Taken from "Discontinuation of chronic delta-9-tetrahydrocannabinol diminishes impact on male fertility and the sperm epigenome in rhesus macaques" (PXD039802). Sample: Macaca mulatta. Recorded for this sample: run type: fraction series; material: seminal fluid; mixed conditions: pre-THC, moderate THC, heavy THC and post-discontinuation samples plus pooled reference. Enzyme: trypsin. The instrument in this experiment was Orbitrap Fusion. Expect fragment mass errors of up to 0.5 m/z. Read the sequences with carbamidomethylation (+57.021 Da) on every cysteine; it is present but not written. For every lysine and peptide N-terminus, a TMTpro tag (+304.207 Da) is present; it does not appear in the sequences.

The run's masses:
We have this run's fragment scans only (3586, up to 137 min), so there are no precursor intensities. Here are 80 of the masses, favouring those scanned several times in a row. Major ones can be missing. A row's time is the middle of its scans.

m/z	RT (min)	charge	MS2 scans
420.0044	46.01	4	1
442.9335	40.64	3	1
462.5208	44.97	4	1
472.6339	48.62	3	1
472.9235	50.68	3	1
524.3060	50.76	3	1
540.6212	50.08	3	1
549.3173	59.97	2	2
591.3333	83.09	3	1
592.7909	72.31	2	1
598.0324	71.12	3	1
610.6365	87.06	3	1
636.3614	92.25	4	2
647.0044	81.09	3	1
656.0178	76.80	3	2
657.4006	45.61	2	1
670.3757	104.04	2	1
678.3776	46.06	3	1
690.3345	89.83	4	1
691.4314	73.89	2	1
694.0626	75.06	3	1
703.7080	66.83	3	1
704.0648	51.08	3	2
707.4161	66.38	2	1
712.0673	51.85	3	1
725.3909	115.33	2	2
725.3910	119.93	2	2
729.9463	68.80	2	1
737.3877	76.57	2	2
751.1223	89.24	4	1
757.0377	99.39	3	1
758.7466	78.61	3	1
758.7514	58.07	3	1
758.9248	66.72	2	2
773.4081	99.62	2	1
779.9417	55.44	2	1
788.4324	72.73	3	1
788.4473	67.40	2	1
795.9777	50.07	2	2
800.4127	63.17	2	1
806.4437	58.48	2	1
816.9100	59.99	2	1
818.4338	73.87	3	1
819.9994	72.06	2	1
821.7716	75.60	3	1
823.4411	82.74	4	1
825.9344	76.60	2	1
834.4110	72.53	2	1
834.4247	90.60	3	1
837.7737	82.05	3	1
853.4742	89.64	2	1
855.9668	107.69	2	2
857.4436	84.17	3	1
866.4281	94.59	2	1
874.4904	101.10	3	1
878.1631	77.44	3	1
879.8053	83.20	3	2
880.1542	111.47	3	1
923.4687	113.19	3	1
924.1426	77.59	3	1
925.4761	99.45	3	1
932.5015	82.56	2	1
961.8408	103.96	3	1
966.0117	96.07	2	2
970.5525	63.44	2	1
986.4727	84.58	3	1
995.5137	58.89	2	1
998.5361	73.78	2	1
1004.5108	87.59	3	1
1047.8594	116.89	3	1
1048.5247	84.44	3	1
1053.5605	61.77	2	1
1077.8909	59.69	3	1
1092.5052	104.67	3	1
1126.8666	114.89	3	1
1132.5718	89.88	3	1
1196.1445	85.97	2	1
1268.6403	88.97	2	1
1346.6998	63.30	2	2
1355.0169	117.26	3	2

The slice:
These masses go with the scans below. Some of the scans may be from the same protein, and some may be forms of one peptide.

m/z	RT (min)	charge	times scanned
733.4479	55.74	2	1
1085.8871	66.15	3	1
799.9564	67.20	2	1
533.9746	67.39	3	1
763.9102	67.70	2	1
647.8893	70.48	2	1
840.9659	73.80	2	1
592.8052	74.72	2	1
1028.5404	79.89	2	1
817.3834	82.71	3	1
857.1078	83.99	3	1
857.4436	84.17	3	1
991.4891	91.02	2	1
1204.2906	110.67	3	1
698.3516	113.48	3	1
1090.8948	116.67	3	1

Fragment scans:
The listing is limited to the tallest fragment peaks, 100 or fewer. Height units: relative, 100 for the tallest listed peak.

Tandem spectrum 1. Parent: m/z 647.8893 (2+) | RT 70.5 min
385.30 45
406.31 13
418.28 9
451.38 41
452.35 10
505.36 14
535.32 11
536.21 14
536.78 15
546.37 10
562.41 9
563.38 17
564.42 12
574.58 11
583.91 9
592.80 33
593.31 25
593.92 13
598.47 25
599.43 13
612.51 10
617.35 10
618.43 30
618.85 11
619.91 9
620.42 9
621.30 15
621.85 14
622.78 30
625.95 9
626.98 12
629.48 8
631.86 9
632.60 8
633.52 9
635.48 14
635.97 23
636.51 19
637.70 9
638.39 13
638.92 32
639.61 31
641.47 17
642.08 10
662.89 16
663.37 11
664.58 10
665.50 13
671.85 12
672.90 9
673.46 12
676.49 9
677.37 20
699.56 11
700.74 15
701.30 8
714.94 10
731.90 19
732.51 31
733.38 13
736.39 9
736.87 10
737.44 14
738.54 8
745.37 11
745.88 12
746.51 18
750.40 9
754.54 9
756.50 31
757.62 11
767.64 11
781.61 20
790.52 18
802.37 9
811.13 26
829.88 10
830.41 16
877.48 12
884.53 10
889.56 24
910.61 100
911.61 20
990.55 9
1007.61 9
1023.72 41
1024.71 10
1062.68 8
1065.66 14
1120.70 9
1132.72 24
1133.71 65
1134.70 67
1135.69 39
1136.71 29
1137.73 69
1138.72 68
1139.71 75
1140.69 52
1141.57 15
Ion assignments: 385.30 (y3 +IPR), 677.37 (y5 +YE), 790.52 (y6 +I), 889.56 (y7 +V), 406.31 (b1 +T), 505.36 (b2 +V), 618.43 (b3 +I), 781.61 (b4 +Y), 910.61 (b5 +E), 1023.72 (b6 +I), 1120.70 (b7 +P), 638.92 (parent-H2O^2+), 911.61 (b5 iso1), 1024.71 (b6 iso1)
Peptide matches: {"TVIYEIPR": "99%"}
From: Platelet-derived growth factor subunit A (EGK_13389, G7MNE0)

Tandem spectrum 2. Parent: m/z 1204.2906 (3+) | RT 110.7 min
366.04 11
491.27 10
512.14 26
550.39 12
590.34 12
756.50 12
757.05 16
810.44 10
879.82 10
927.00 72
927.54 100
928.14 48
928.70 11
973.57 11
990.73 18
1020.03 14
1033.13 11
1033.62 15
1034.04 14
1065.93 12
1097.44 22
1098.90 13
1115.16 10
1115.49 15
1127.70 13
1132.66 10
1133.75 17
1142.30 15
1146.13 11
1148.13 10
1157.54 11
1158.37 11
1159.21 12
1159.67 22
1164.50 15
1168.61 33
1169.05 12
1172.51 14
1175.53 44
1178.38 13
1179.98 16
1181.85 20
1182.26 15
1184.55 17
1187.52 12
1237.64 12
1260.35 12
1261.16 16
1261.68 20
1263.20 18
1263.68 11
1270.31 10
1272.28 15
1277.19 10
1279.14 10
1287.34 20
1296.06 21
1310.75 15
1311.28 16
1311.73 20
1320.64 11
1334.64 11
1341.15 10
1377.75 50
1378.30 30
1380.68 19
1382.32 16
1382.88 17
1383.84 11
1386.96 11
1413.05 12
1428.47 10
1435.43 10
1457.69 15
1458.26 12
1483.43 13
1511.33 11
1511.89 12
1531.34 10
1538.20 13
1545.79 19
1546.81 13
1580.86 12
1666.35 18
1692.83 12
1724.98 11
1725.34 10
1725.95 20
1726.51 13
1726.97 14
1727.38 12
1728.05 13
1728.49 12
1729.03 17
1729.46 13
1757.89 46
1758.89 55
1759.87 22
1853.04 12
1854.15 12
Ion assignments: 550.39 (y2 +VK), 1511.89 (y10), 756.50 (y10^2+), 1853.04 (y13 +PED), 927.00 (y13^2+), 1033.13 (y15^2+ +PD), 1311.28 (y19^2+), 1511.33 (y23^2+), 491.27 (b2 +DA), 590.34 (b3 +V), 990.73 (b7), 1758.89 (b13), 1531.34 (b24^2+), 1580.86 (b25^2+ +V), 1759.87 (b13 iso1), 1854.15 (y13 iso1)
Peptide matches: {"DAVSVVDTYQ[Deamidated]YPDPEDVFSREPFVVK": "25%", "anything else": "75%"}
From: Deoxyribonuclease (EGK_12381, G7NP34), if the peptide is right

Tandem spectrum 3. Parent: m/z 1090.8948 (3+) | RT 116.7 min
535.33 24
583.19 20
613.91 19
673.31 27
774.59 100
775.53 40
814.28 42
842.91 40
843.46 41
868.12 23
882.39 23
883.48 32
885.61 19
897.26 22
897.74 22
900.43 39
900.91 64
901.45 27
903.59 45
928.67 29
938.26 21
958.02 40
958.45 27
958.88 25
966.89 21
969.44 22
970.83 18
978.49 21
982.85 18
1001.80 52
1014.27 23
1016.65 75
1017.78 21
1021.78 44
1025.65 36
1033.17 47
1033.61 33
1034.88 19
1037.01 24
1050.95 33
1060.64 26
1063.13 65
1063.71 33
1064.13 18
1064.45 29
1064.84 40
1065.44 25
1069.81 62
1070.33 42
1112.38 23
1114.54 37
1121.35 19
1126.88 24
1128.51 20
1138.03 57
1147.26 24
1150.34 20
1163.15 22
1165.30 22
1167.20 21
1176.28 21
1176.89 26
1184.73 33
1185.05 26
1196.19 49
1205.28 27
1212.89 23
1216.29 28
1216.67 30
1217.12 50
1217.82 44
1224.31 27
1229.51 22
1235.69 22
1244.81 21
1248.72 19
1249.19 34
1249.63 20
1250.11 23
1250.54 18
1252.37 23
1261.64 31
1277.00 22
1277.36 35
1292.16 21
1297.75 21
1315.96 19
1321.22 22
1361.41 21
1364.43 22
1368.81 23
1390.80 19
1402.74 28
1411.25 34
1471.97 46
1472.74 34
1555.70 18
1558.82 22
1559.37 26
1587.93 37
Ion assignments: 774.59 (y4), 903.59 (y5 +E), 1016.65 (y6 +I), 1315.96 (y9 +EGL), 1471.97 (y11 +GV), 1235.69 (y20^2+), 583.19 (b2 +YD), 842.91 (b12^2+), 900.43 (b13^2+ +N[Deamidated]), 978.49 (b15^2+ +GV), 1184.73 (b19^2+), 1249.19 (b20^2+ +E), 885.61 (y5-H2O), 1128.51 (b18^2+ or a8), 1297.75 (b21^2+ or y9-H2O), 775.53 (y4 iso1), 1017.78 (y6 iso1)
Peptide matches: {"YDAM[Oxidation]ALGNHEFDN[Deamidated]GVEGLIEPLLK": "50%", "YDAM[Oxidation]ALGN[Deamidated]HEFDNGVEGLIEPLLK": "5%", "anything else": "45%"}
The site of the modification is ambiguous.
From: 5'-nucleotidase (NT5E, F7GPZ7), if the peptide is right

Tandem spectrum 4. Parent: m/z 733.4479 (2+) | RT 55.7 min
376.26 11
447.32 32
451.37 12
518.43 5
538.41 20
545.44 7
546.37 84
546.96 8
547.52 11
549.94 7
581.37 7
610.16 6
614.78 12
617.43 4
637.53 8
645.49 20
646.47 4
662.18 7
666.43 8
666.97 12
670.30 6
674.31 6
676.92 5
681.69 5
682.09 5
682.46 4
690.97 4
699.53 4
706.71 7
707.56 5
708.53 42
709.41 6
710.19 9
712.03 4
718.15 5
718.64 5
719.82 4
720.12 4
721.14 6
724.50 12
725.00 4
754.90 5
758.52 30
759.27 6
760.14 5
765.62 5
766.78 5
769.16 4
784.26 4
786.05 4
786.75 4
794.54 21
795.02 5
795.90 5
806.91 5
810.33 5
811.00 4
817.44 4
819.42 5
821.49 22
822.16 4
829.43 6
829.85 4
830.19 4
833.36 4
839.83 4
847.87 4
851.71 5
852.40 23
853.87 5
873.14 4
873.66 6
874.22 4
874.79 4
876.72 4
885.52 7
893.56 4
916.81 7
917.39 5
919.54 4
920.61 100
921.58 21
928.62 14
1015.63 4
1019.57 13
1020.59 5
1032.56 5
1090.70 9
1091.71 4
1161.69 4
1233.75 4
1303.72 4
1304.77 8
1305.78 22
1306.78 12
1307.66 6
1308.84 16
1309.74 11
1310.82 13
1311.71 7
Ion assignments: 451.37 (y1 +K), 538.41 (y2 +S), 637.53 (y3 +V), 708.53 (y4 +A), 920.61 (y6 +PD), 1019.57 (y7 +V), 1090.70 (y8 +A), 376.26 (b1 +A), 447.32 (b2 +A), 546.37 (b3 +V), 758.52 (b5 +PD), 829.43 (b6 +A), 928.62 (b7 +V), 1015.63 (b8 +S), 518.43 (a3), 724.50 (parent-H2O^2+), 709.41 (y4 iso1), 921.58 (y6 iso1), 1020.59 (y7 iso1), 1091.71 (y8 iso1)
Peptide matches: {"AAVPDAVSK": "99%"}
From: Sodium/potassium-transporting ATPase subunit alpha (EGK_01498, A0A8J8YDU7)

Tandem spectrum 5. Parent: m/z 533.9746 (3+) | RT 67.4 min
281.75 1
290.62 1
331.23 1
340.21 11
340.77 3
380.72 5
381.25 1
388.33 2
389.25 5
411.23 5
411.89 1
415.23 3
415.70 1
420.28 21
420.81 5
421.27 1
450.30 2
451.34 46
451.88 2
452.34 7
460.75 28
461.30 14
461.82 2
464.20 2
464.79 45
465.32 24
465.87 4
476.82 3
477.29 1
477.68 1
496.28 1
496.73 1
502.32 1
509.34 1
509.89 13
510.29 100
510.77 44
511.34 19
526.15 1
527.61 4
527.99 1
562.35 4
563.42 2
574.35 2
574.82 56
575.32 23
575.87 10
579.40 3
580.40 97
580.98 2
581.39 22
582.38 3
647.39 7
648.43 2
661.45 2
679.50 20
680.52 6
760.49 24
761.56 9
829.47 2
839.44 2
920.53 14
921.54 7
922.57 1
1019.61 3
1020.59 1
Ion assignments: 451.34 (y1 +K), 580.40 (y2 +E), 679.50 (y3 +V), 340.21 (y3^2+), 420.28 (y4^2+ +C), 476.82 (y5^2+ +L), 647.39 (b4), 760.49 (b5 +L), 380.72 (b5^2+), 920.53 (b6 +C), 460.75 (b6^2+), 1019.61 (b7 +V), 510.29 (b7^2+), 574.82 (b8^2+ +E), 562.35 (y2-H2O), 411.23 (y4-H2O^2+), 563.42 (y2-H2O iso1), 648.43 (b4 iso1), 680.52 (y3 iso1), 761.56 (b5 iso1), 921.54 (b6 iso1), 1020.59 (b7 iso1)
Peptide matches: {"VDGALCVEK as its M+1 isotope": "99%"}
From: Hemopexin (EGK_06541, G7NE15)

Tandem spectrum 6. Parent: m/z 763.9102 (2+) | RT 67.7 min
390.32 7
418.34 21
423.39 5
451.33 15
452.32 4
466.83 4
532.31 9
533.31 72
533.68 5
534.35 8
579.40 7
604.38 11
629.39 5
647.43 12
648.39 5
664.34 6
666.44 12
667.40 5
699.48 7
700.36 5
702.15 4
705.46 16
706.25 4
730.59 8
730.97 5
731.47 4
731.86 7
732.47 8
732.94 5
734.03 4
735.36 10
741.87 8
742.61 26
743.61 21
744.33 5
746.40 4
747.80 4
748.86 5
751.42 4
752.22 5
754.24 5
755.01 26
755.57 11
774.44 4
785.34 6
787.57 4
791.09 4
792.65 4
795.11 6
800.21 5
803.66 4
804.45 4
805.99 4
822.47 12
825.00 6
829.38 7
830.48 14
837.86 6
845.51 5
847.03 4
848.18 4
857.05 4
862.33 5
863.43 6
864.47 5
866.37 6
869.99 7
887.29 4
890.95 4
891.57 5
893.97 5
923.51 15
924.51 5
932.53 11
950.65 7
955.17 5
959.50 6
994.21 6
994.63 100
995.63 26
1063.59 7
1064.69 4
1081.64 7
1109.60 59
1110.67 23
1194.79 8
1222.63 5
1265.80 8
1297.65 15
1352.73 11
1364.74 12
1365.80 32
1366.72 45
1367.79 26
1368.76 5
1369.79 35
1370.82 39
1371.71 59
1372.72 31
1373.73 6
Ion assignments: 664.34 (y6), 735.36 (y7 +A), 822.47 (y8 +S), 923.51 (y9 +T), 994.63 (y10 +A), 1109.60 (y11 +D), 418.34 (b1 +I), 533.31 (b2 +D), 604.38 (b3 +A), 705.46 (b4 +T), 863.43 (b6 +SA), 950.65 (b7 +S), 1081.64 (b8 +M), 1194.79 (b9 +L), 1265.80 (b10 +A), 1352.73 (b11 +S), 647.43 (y6-NH3), 774.44 (b5-H2O), 845.51 (b6-H2O), 932.53 (b7-H2O), 1063.59 (b8-H2O), 390.32 (a1), 755.01 (parent-H2O^2+), 648.39 (y6-NH3 iso1), 924.51 (y9 iso1), 995.63 (y10 iso1), 1064.69 (b8-H2O iso1), 1110.67 (y11 iso1)
Peptide matches: {"IDATSASMLASR": "99%"}
From: Protein disulfide-isomerase A4 (PDIA4, H9G279)

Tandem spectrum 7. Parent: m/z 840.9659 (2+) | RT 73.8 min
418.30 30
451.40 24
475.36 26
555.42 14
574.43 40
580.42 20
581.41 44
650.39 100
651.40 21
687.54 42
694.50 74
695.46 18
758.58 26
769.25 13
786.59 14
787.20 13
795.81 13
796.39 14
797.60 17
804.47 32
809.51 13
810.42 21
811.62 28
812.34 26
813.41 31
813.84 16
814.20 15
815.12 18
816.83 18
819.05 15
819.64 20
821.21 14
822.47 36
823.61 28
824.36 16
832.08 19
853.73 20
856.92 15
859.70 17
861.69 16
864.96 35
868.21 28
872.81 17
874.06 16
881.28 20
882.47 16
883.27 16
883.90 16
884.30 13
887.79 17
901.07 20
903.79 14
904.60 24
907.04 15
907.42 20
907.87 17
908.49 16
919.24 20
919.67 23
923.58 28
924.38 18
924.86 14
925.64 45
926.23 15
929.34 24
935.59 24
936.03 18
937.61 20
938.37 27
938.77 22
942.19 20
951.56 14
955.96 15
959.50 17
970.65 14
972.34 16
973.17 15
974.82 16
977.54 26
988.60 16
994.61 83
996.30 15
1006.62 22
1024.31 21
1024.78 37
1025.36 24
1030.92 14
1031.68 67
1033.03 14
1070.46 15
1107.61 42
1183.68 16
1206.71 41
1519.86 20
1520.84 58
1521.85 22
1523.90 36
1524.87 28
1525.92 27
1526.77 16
Ion assignments: 650.39 (y6), 822.47 (y8 +GD), 923.58 (y9 +T), 994.61 (y10 +A), 1107.61 (y11 +I), 1206.71 (y12 +V), 475.36 (b2 +GI), 574.43 (b3 +V), 687.54 (b4 +I), 758.58 (b5 +A), 859.70 (b6 +T), 1031.68 (b8 +GD), 977.54 (y10-NH3), 832.08 (parent-H2O^2+), 651.40 (y6 iso1), 924.38 (y9 iso1)
Peptide matches: {"GIVIATGDSTVMGR": "90%"}
From: Sodium/potassium-transporting ATPase subunit alpha (EGK_01498, A0A8J8YDU7)

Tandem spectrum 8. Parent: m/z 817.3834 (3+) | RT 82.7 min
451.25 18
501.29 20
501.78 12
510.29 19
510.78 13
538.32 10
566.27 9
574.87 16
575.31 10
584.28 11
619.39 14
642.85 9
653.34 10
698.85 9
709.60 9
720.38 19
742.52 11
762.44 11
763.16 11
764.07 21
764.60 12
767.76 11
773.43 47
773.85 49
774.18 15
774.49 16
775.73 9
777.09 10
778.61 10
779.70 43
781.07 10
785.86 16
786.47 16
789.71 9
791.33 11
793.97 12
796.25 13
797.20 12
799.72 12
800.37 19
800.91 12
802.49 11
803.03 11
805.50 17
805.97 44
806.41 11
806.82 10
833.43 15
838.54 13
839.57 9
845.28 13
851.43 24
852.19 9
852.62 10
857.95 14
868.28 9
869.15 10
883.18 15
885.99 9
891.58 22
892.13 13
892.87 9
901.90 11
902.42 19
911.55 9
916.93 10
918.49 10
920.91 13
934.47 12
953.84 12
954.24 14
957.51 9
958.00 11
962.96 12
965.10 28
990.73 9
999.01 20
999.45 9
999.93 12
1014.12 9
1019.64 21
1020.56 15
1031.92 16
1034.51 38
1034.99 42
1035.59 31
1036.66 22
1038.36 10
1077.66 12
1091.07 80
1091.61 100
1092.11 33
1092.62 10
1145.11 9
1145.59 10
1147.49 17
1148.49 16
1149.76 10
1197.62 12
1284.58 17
Ion assignments: 720.38 (y6), 851.43 (y7 +M), 1197.62 (y10 +CSV), 1284.58 (y11 +S), 642.85 (y11^2+), 619.39 (b2 +WQ), 918.49 (b5 +QGN), 1019.64 (b6 +T), 800.37 (b11^2+), 934.47 (b13^2+ +MH), 999.01 (b14^2+ +E), 1034.51 (b15^2+ +A), 1091.07 (b16^2+ +L), 773.85 (b17^3+ +H), 786.47 (b4-H2O), 1020.56 (b6 iso1)
Peptide matches: {"WQQGNTFSCSVMHEALHN": "99%"}
From: Ig-like domain-containing protein (F7HL06)

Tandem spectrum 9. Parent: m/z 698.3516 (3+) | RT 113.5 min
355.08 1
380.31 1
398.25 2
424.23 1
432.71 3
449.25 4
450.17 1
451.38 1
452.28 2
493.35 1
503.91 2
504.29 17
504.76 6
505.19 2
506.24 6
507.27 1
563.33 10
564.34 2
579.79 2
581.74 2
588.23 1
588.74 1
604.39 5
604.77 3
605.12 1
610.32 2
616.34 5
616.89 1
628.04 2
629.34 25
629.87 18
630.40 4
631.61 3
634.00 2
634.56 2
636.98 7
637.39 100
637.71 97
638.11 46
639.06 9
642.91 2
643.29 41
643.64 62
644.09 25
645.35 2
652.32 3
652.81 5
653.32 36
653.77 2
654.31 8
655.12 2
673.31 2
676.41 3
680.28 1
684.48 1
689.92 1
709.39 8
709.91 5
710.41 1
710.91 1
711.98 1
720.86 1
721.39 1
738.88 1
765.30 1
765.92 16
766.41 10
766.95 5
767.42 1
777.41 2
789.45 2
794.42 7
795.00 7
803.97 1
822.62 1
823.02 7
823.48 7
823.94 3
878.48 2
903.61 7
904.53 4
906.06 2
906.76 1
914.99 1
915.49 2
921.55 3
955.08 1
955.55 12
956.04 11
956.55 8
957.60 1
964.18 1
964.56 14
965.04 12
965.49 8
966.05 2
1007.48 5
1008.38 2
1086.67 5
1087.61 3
Ion assignments: 449.25 (y4), 506.24 (y5 +G), 563.33 (y6 +G), 676.41 (y7 +L), 789.45 (y8 +L), 1086.67 (y11 +PAE), 653.32 (b3 +STC), 1007.48 (b6 +PPC), 504.29 (b6^2+), 652.81 (b9^2+ +PAE), 709.39 (b10^2+ +L), 765.92 (b11^2+ +L), 794.42 (b12^2+ +G), 823.02 (b13^2+ +G), 964.56 (b16^2+ +PSV), 955.55 (b16-H2O^2+), 450.17 (y4 iso1), 507.27 (y5 iso1), 564.34 (y6 iso1), 1008.38 (b6 iso1), 1087.61 (y11 iso1)
Peptide matches: {"STCPPCPAELLGGPSVF": "90%"}
From: Ig-like domain-containing protein (F7HL06)

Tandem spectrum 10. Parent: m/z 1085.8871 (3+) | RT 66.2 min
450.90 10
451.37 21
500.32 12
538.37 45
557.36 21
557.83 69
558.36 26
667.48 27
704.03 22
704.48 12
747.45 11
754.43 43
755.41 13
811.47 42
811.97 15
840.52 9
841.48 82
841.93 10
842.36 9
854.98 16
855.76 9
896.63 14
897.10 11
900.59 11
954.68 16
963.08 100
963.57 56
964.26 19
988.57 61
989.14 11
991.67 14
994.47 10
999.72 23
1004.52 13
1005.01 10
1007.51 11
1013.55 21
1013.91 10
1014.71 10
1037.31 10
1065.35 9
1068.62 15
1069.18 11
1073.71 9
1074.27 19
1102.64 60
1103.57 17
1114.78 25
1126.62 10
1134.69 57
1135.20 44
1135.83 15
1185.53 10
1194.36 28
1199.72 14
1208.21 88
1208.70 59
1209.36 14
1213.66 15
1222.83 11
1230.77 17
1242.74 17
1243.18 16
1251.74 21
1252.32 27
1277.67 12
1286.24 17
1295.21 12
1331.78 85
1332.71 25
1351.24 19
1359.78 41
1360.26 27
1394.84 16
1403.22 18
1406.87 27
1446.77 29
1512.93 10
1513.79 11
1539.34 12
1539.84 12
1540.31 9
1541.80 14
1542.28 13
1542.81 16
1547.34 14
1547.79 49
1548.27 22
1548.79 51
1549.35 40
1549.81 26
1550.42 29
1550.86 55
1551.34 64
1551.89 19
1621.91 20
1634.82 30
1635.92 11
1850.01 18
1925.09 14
Ion assignments: 451.37 (y1 +K), 538.37 (y2 +S), 667.48 (y3 +E), 754.43 (y4 +S), 841.48 (y5 +S), 988.57 (y6 +F), 1102.64 (y7 +N), 1230.77 (y8 +Q), 1331.78 (y9 +T), 1446.77 (y10 +D), 1547.79 (y11 +T), 1634.82 (y12 +S), 1850.01 (y14 +SQ), 900.59 (b2 +YK), 450.90 (b2^2+), 999.72 (b3 +V), 500.32 (b3^2+), 1114.78 (b4 +D), 557.83 (b4^2+), 1406.87 (b6 +YE), 704.03 (b6^2+), 747.45 (b7^2+ +S), 1621.91 (b8 +Q), 811.47 (b8^2+), 854.98 (b9^2+ +S), 1925.09 (b11 +TD), 963.08 (b11^2+), 1013.55 (b12^2+ +T), 1134.69 (b14^2+ +QN), 1208.21 (b15^2+ +F), 1251.74 (b16^2+ +S), 1295.21 (b17^2+ +S), 1359.78 (b18^2+ +E), 1403.22 (b19^2+ +S), 1213.66 (y8-NH3), 896.63 (b10-H2O^2+), 1004.52 (b12-H2O^2+), 1068.62 (b13-H2O^2+), 1242.74 (b16-H2O^2+), 1286.24 (b17-H2O^2+), 755.41 (y4 iso1), 1103.57 (y7 iso1), 1332.71 (y9 iso1), 1635.92 (y12 iso1)
Peptide matches: {"YKVDYESQSTDTQNFSSESK": "99%"}
From: Insulin-like growth factor-binding protein 3 (IGFBP3, I0FH47)

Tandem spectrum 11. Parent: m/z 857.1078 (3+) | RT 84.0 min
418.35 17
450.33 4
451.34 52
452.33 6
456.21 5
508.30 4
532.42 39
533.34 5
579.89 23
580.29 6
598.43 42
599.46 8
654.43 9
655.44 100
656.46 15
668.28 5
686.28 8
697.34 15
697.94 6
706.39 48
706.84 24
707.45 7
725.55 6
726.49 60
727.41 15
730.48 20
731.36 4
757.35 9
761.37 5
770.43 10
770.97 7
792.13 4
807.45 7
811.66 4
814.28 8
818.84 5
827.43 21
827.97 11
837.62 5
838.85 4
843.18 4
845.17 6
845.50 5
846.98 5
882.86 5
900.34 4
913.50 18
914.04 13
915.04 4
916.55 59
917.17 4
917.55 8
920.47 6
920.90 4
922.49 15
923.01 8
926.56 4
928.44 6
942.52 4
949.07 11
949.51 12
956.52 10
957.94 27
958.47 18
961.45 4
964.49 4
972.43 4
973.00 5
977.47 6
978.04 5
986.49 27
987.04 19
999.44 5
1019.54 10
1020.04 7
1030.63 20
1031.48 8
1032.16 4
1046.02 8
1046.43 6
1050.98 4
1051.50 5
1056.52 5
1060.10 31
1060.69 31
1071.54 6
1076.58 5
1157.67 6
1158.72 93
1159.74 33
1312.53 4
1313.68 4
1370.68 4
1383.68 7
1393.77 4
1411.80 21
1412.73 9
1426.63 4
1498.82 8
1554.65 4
Ion assignments: 451.34 (y1 +K), 598.43 (y2 +F), 655.44 (y3 +G), 726.49 (y4 +A), 956.52 (y6 +TE), 1071.54 (y7 +D), 1411.80 (y10 +PDQ), 706.39 (y10^2+), 770.43 (y11^2+ +Q), 827.43 (y12^2+ +N), 920.47 (y13^2+ +W), 1019.54 (y15^2+ +PT), 1076.58 (y16^2+ +N), 418.35 (b1 +L), 532.42 (b2 +N), 730.48 (b4 +PT), 916.55 (b5 +W), 1030.63 (b6 +N), 1158.72 (b7 +Q), 579.89 (b7^2+), 1370.68 (b9 +PD), 1498.82 (b10 +Q), 807.45 (b11^2+ +D), 922.49 (b13^2+ +TE), 957.94 (b14^2+ +A), 986.49 (b15^2+ +G), 1060.10 (b16^2+ +F), 837.62 (y5-H2O), 1393.77 (y10-H2O), 697.34 (y10-H2O^2+), 913.50 (b13-H2O^2+), 949.07 (b14-H2O^2+), 452.33 (y1 iso1), 533.34 (b2 iso1), 599.46 (y2 iso1), 656.46 (y3 iso1), 727.41 (y4 iso1), 731.36 (b4 iso1), 1031.48 (b6 iso1), 1159.74 (b7 iso1), 1412.73 (y10 iso1)
Peptide matches: {"LNPTWNQPDQDTEAGFK": "99%"}
From: MYG1 protein (C12orf10, H9EWT3)

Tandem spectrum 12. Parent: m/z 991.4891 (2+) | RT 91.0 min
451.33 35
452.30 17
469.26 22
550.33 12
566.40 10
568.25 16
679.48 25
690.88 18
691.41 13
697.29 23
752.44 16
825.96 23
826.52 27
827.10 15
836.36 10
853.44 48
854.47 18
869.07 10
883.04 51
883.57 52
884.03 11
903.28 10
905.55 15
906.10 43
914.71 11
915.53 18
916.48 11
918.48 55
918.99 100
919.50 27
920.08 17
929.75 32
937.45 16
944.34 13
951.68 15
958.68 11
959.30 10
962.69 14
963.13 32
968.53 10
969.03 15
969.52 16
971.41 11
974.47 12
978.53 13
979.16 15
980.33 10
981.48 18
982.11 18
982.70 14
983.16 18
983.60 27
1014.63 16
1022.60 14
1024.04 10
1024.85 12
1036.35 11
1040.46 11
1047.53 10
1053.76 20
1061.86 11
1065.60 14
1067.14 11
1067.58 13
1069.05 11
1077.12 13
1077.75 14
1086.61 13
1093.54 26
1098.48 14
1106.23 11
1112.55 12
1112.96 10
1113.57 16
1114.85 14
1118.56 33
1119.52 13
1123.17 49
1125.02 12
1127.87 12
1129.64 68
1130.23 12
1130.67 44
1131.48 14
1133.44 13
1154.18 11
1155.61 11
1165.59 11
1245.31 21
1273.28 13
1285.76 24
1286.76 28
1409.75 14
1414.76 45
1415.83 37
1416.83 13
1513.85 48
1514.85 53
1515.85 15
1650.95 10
Ion assignments: 469.26 (y4), 568.25 (y5 +V), 697.29 (y6 +E), 853.44 (y8 +GV), 968.53 (y9 +D), 1067.58 (y10 +V), 566.40 (b2 +FN), 752.44 (b3 +W), 915.53 (b4 +Y), 1014.63 (b5 +V), 1129.64 (b6 +D), 1285.76 (b8 +GV), 1414.76 (b9 +E), 1513.85 (b10 +V), 1650.95 (b11 +H), 883.04 (b12^2+ +N), 918.48 (b13^2+ +A), 451.33 (y4-H2O), 550.33 (y5-H2O), 1112.55 (b6-NH3), 854.47 (y8 iso1), 916.48 (b4 iso1), 1415.83 (b9 iso1), 1514.85 (b10 iso1)
Peptide matches: {"FNWYVDGVEVHNAQ": "99%"}
From: Ig-like domain-containing protein (F7HL06)

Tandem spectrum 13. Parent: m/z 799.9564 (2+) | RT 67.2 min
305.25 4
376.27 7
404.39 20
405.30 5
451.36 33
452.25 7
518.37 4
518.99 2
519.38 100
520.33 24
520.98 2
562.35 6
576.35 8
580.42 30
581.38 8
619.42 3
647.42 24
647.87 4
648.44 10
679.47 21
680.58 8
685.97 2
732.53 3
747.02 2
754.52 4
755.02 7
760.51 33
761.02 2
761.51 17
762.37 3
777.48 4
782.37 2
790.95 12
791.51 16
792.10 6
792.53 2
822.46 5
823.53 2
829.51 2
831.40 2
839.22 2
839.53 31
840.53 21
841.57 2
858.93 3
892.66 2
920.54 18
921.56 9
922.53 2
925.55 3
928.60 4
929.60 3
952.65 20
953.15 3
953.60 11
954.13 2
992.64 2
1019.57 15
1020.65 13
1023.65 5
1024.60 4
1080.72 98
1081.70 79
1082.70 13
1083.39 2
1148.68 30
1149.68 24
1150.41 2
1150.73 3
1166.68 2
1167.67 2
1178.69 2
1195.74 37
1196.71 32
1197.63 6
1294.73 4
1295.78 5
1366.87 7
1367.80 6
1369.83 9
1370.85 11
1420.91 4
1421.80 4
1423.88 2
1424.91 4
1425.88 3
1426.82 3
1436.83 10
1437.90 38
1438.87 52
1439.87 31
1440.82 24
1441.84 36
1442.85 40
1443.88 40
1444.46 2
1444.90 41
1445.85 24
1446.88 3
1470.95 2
Ion assignments: 451.36 (y1 +K), 580.42 (y2 +E), 679.47 (y3 +V), 839.53 (y4 +C), 952.65 (y5 +L), 1023.65 (y6 +A), 1080.72 (y7 +G), 1195.74 (y8 +D), 404.39 (b1 +V), 519.38 (b2 +D), 576.35 (b3 +G), 647.42 (b4 +A), 760.51 (b5 +L), 920.54 (b6 +C), 1019.57 (b7 +V), 1148.68 (b8 +E), 562.35 (y2-H2O), 822.46 (y4-NH3), 1178.69 (y8-NH3), 376.27 (a1), 619.42 (a4), 732.53 (a5), 790.95 (parent-H2O^2+), 405.30 (b1 iso1), 452.25 (y1 iso1), 520.33 (b2 iso1), 581.38 (y2 iso1), 680.58 (y3 iso1), 823.53 (y4-NH3 iso1), 840.53 (y4 iso1), 921.56 (b6 iso1), 1081.70 (y7 iso1), 1149.68 (b8 iso1), 1196.71 (y8 iso1)
Peptide matches: {"VDGALCVEK": "99%"}
From: Hemopexin (EGK_06541, G7NE15)

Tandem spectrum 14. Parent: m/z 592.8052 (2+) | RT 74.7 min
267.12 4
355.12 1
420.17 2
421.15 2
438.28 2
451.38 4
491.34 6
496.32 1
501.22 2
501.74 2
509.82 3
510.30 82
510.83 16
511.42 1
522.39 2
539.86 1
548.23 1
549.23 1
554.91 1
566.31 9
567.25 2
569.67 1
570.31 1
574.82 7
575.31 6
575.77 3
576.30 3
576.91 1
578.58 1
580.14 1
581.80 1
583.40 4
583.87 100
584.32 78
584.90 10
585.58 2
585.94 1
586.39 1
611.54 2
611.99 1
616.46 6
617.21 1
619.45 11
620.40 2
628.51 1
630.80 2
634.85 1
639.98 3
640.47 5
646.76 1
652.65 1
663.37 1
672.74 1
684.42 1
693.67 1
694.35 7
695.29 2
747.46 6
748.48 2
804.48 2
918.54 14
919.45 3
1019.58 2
Relative to scan 8, this peptide measures about 1265.53 Da lighter. The peaks in common include that scan's b2, b5 and b6.
Ion assignments: 267.12 (y2 +TF), 566.31 (y5 +QGN), 694.35 (y6 +Q), 491.34 (b1 +W), 619.45 (b2 +Q), 747.46 (b3 +Q), 804.48 (b4 +G), 918.54 (b5 +N), 1019.58 (b6 +T), 420.17 (y4-H2O), 583.87 (parent-H2O^2+), 567.25 (y5 iso1), 620.40 (b2 iso1), 695.29 (y6 iso1), 748.48 (b3 iso1), 919.45 (b5 iso1)
Peptide matches: {"WQQGNTF": "99%"}
From: Ig-like domain-containing protein (F7HL06)

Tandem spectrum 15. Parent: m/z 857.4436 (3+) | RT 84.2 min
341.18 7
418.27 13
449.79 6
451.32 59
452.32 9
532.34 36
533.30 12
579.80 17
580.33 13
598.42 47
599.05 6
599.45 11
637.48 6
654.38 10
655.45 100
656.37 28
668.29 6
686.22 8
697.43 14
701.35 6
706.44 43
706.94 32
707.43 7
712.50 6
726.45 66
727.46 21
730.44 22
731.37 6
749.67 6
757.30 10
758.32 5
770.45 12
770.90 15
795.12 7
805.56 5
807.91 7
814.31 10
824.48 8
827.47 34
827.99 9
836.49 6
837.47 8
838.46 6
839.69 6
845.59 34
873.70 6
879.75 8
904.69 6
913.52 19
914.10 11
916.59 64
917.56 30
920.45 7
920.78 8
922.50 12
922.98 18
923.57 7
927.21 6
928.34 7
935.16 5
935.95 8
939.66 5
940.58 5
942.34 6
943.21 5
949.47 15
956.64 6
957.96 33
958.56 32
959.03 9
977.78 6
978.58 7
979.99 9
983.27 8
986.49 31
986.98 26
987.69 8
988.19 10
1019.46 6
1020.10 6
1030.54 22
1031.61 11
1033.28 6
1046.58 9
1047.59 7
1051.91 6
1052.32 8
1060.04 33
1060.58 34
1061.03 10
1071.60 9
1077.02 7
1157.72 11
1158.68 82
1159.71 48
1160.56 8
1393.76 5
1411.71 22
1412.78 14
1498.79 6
Ion assignments: 451.32 (y1 +K), 598.42 (y2 +F), 655.45 (y3 +G), 726.45 (y4 +A), 956.64 (y6 +TE), 1071.60 (y7 +D), 1411.71 (y10 +PDQ), 706.44 (y10^2+), 770.45 (y11^2+ +Q), 827.47 (y12^2+ +N), 920.78 (y13^2+ +W), 1019.46 (y15^2+ +PT), 418.27 (b1 +L), 532.34 (b2 +N), 730.44 (b4 +PT), 916.59 (b5 +W), 1030.54 (b6 +N), 1158.68 (b7 +Q), 579.80 (b7^2+), 1498.79 (b10 +PDQ), 922.50 (b13^2+ +DTE), 957.96 (b14^2+ +A), 986.49 (b15^2+ +G), 1060.04 (b16^2+ +F), 637.48 (y3-H2O), 837.47 (y5-H2O), 697.43 (y10-H2O^2+), 712.50 (b4-H2O), 913.52 (b13-H2O^2+), 452.32 (y1 iso1), 533.30 (b2 iso1), 656.37 (y3 iso1), 727.46 (y4 iso1), 731.37 (b4 iso1), 917.56 (b5 iso1), 1031.61 (b6 iso1), 1159.71 (b7 iso1), 1412.78 (y10 iso1)
Peptide matches: {"LNPTWNQPDQDTEAGFK as its M+1 isotope": "98%"}
From: MYG1 protein (C12orf10, H9EWT3)

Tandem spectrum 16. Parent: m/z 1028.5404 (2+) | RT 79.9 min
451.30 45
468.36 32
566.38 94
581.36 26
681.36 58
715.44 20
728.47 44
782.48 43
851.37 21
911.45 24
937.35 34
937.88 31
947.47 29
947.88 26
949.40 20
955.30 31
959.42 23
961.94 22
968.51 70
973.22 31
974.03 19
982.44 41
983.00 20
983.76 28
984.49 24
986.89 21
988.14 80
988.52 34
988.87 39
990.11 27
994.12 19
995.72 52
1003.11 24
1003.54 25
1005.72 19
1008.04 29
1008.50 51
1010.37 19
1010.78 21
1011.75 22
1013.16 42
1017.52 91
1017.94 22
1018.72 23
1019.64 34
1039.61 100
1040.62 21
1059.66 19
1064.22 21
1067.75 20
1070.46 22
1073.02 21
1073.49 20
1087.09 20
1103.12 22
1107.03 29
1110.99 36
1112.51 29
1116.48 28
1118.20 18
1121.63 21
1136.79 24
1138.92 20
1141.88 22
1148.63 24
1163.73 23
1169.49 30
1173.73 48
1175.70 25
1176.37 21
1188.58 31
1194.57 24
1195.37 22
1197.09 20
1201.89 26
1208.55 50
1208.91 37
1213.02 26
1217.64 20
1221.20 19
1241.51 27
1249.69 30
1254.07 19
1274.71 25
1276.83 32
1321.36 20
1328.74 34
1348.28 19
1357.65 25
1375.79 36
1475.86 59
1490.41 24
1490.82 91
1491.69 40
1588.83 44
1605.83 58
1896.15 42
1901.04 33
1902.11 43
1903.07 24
Ion assignments: 451.30 (y1 +K), 1375.79 (y9), 1490.82 (y10 +D), 566.38 (b2 +FN), 681.36 (b3 +D), 1175.70 (b7), 1276.83 (b8 +T), 1605.83 (b11 +AEE), 1588.83 (b11-NH3), 1019.64 (parent-H2O^2+), 1491.69 (y10 iso1)
Peptide matches: {"FNDYAFLTAEEK": "65%", "anything else": "35%"}
From: RING finger and SPRY domain-containing protein 1 (RSPRY1, G7NPT9), if the peptide is right

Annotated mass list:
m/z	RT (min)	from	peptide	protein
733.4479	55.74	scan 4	AAVPDAVSK	Sodium/potassium-transporting ATPase subunit alpha (A0A8J8YDU7)
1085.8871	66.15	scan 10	YKVDYESQSTDTQNFSSESK	IGFBP3
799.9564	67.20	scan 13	VDGALCVEK	Hemopexin (G7NE15)
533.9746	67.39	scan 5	VDGALCVEK as its M+1 isotope	Hemopexin (G7NE15)
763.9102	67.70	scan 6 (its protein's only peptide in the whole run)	IDATSASMLASR	PDIA4 (rests on one peptide)
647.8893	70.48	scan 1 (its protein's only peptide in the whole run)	TVIYEIPR	Platelet-derived growth factor subunit A (G7MNE0) (rests on one peptide)
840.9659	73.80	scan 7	GIVIATGDSTVMGR	Sodium/potassium-transporting ATPase subunit alpha (A0A8J8YDU7)
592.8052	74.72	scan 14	WQQGNTF	Ig-like domain-containing protein (F7HL06)
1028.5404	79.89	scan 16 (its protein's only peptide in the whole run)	FNDYAFLTAEEK (uncertain)	RSPRY1, if the peptide is right (rests on one peptide)
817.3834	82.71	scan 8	WQQGNTFSCSVMHEALHN	Ig-like domain-containing protein (F7HL06)
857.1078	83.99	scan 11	LNPTWNQPDQDTEAGFK	C12orf10
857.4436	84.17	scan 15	LNPTWNQPDQDTEAGFK as its M+1 isotope	C12orf10
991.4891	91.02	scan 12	FNWYVDGVEVHNAQ	Ig-like domain-containing protein (F7HL06)
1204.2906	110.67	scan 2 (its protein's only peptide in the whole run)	DAVSVVDTYQ[Deamidated]YPDPEDVFSREPFVVK (only a guess)	Deoxyribonuclease (G7NP34), if the peptide is right (rests on one peptide)
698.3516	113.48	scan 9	STCPPCPAELLGGPSVF	Ig-like domain-containing protein (F7HL06)
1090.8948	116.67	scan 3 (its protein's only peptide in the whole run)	YDAM[Oxidation]ALGNHEFDN[Deamidated]GVEGLIEPLLK (only a guess)	NT5E, if the peptide is right (rests on one peptide)

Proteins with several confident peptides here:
- Scans 4 and 7: 2 peptides of Sodium/potassium-transporting ATPase subunit alpha (EGK_01498, A0A8J8YDU7). These scans cover residues 264-277 and 603-611 of its 1029 residues.
- Scans 8, 9, 12 and 14: 4 peptides of Ig-like domain-containing protein (F7HL06). These scans cover residues 142-158, 192-205 and 334-351 of its 438 residues.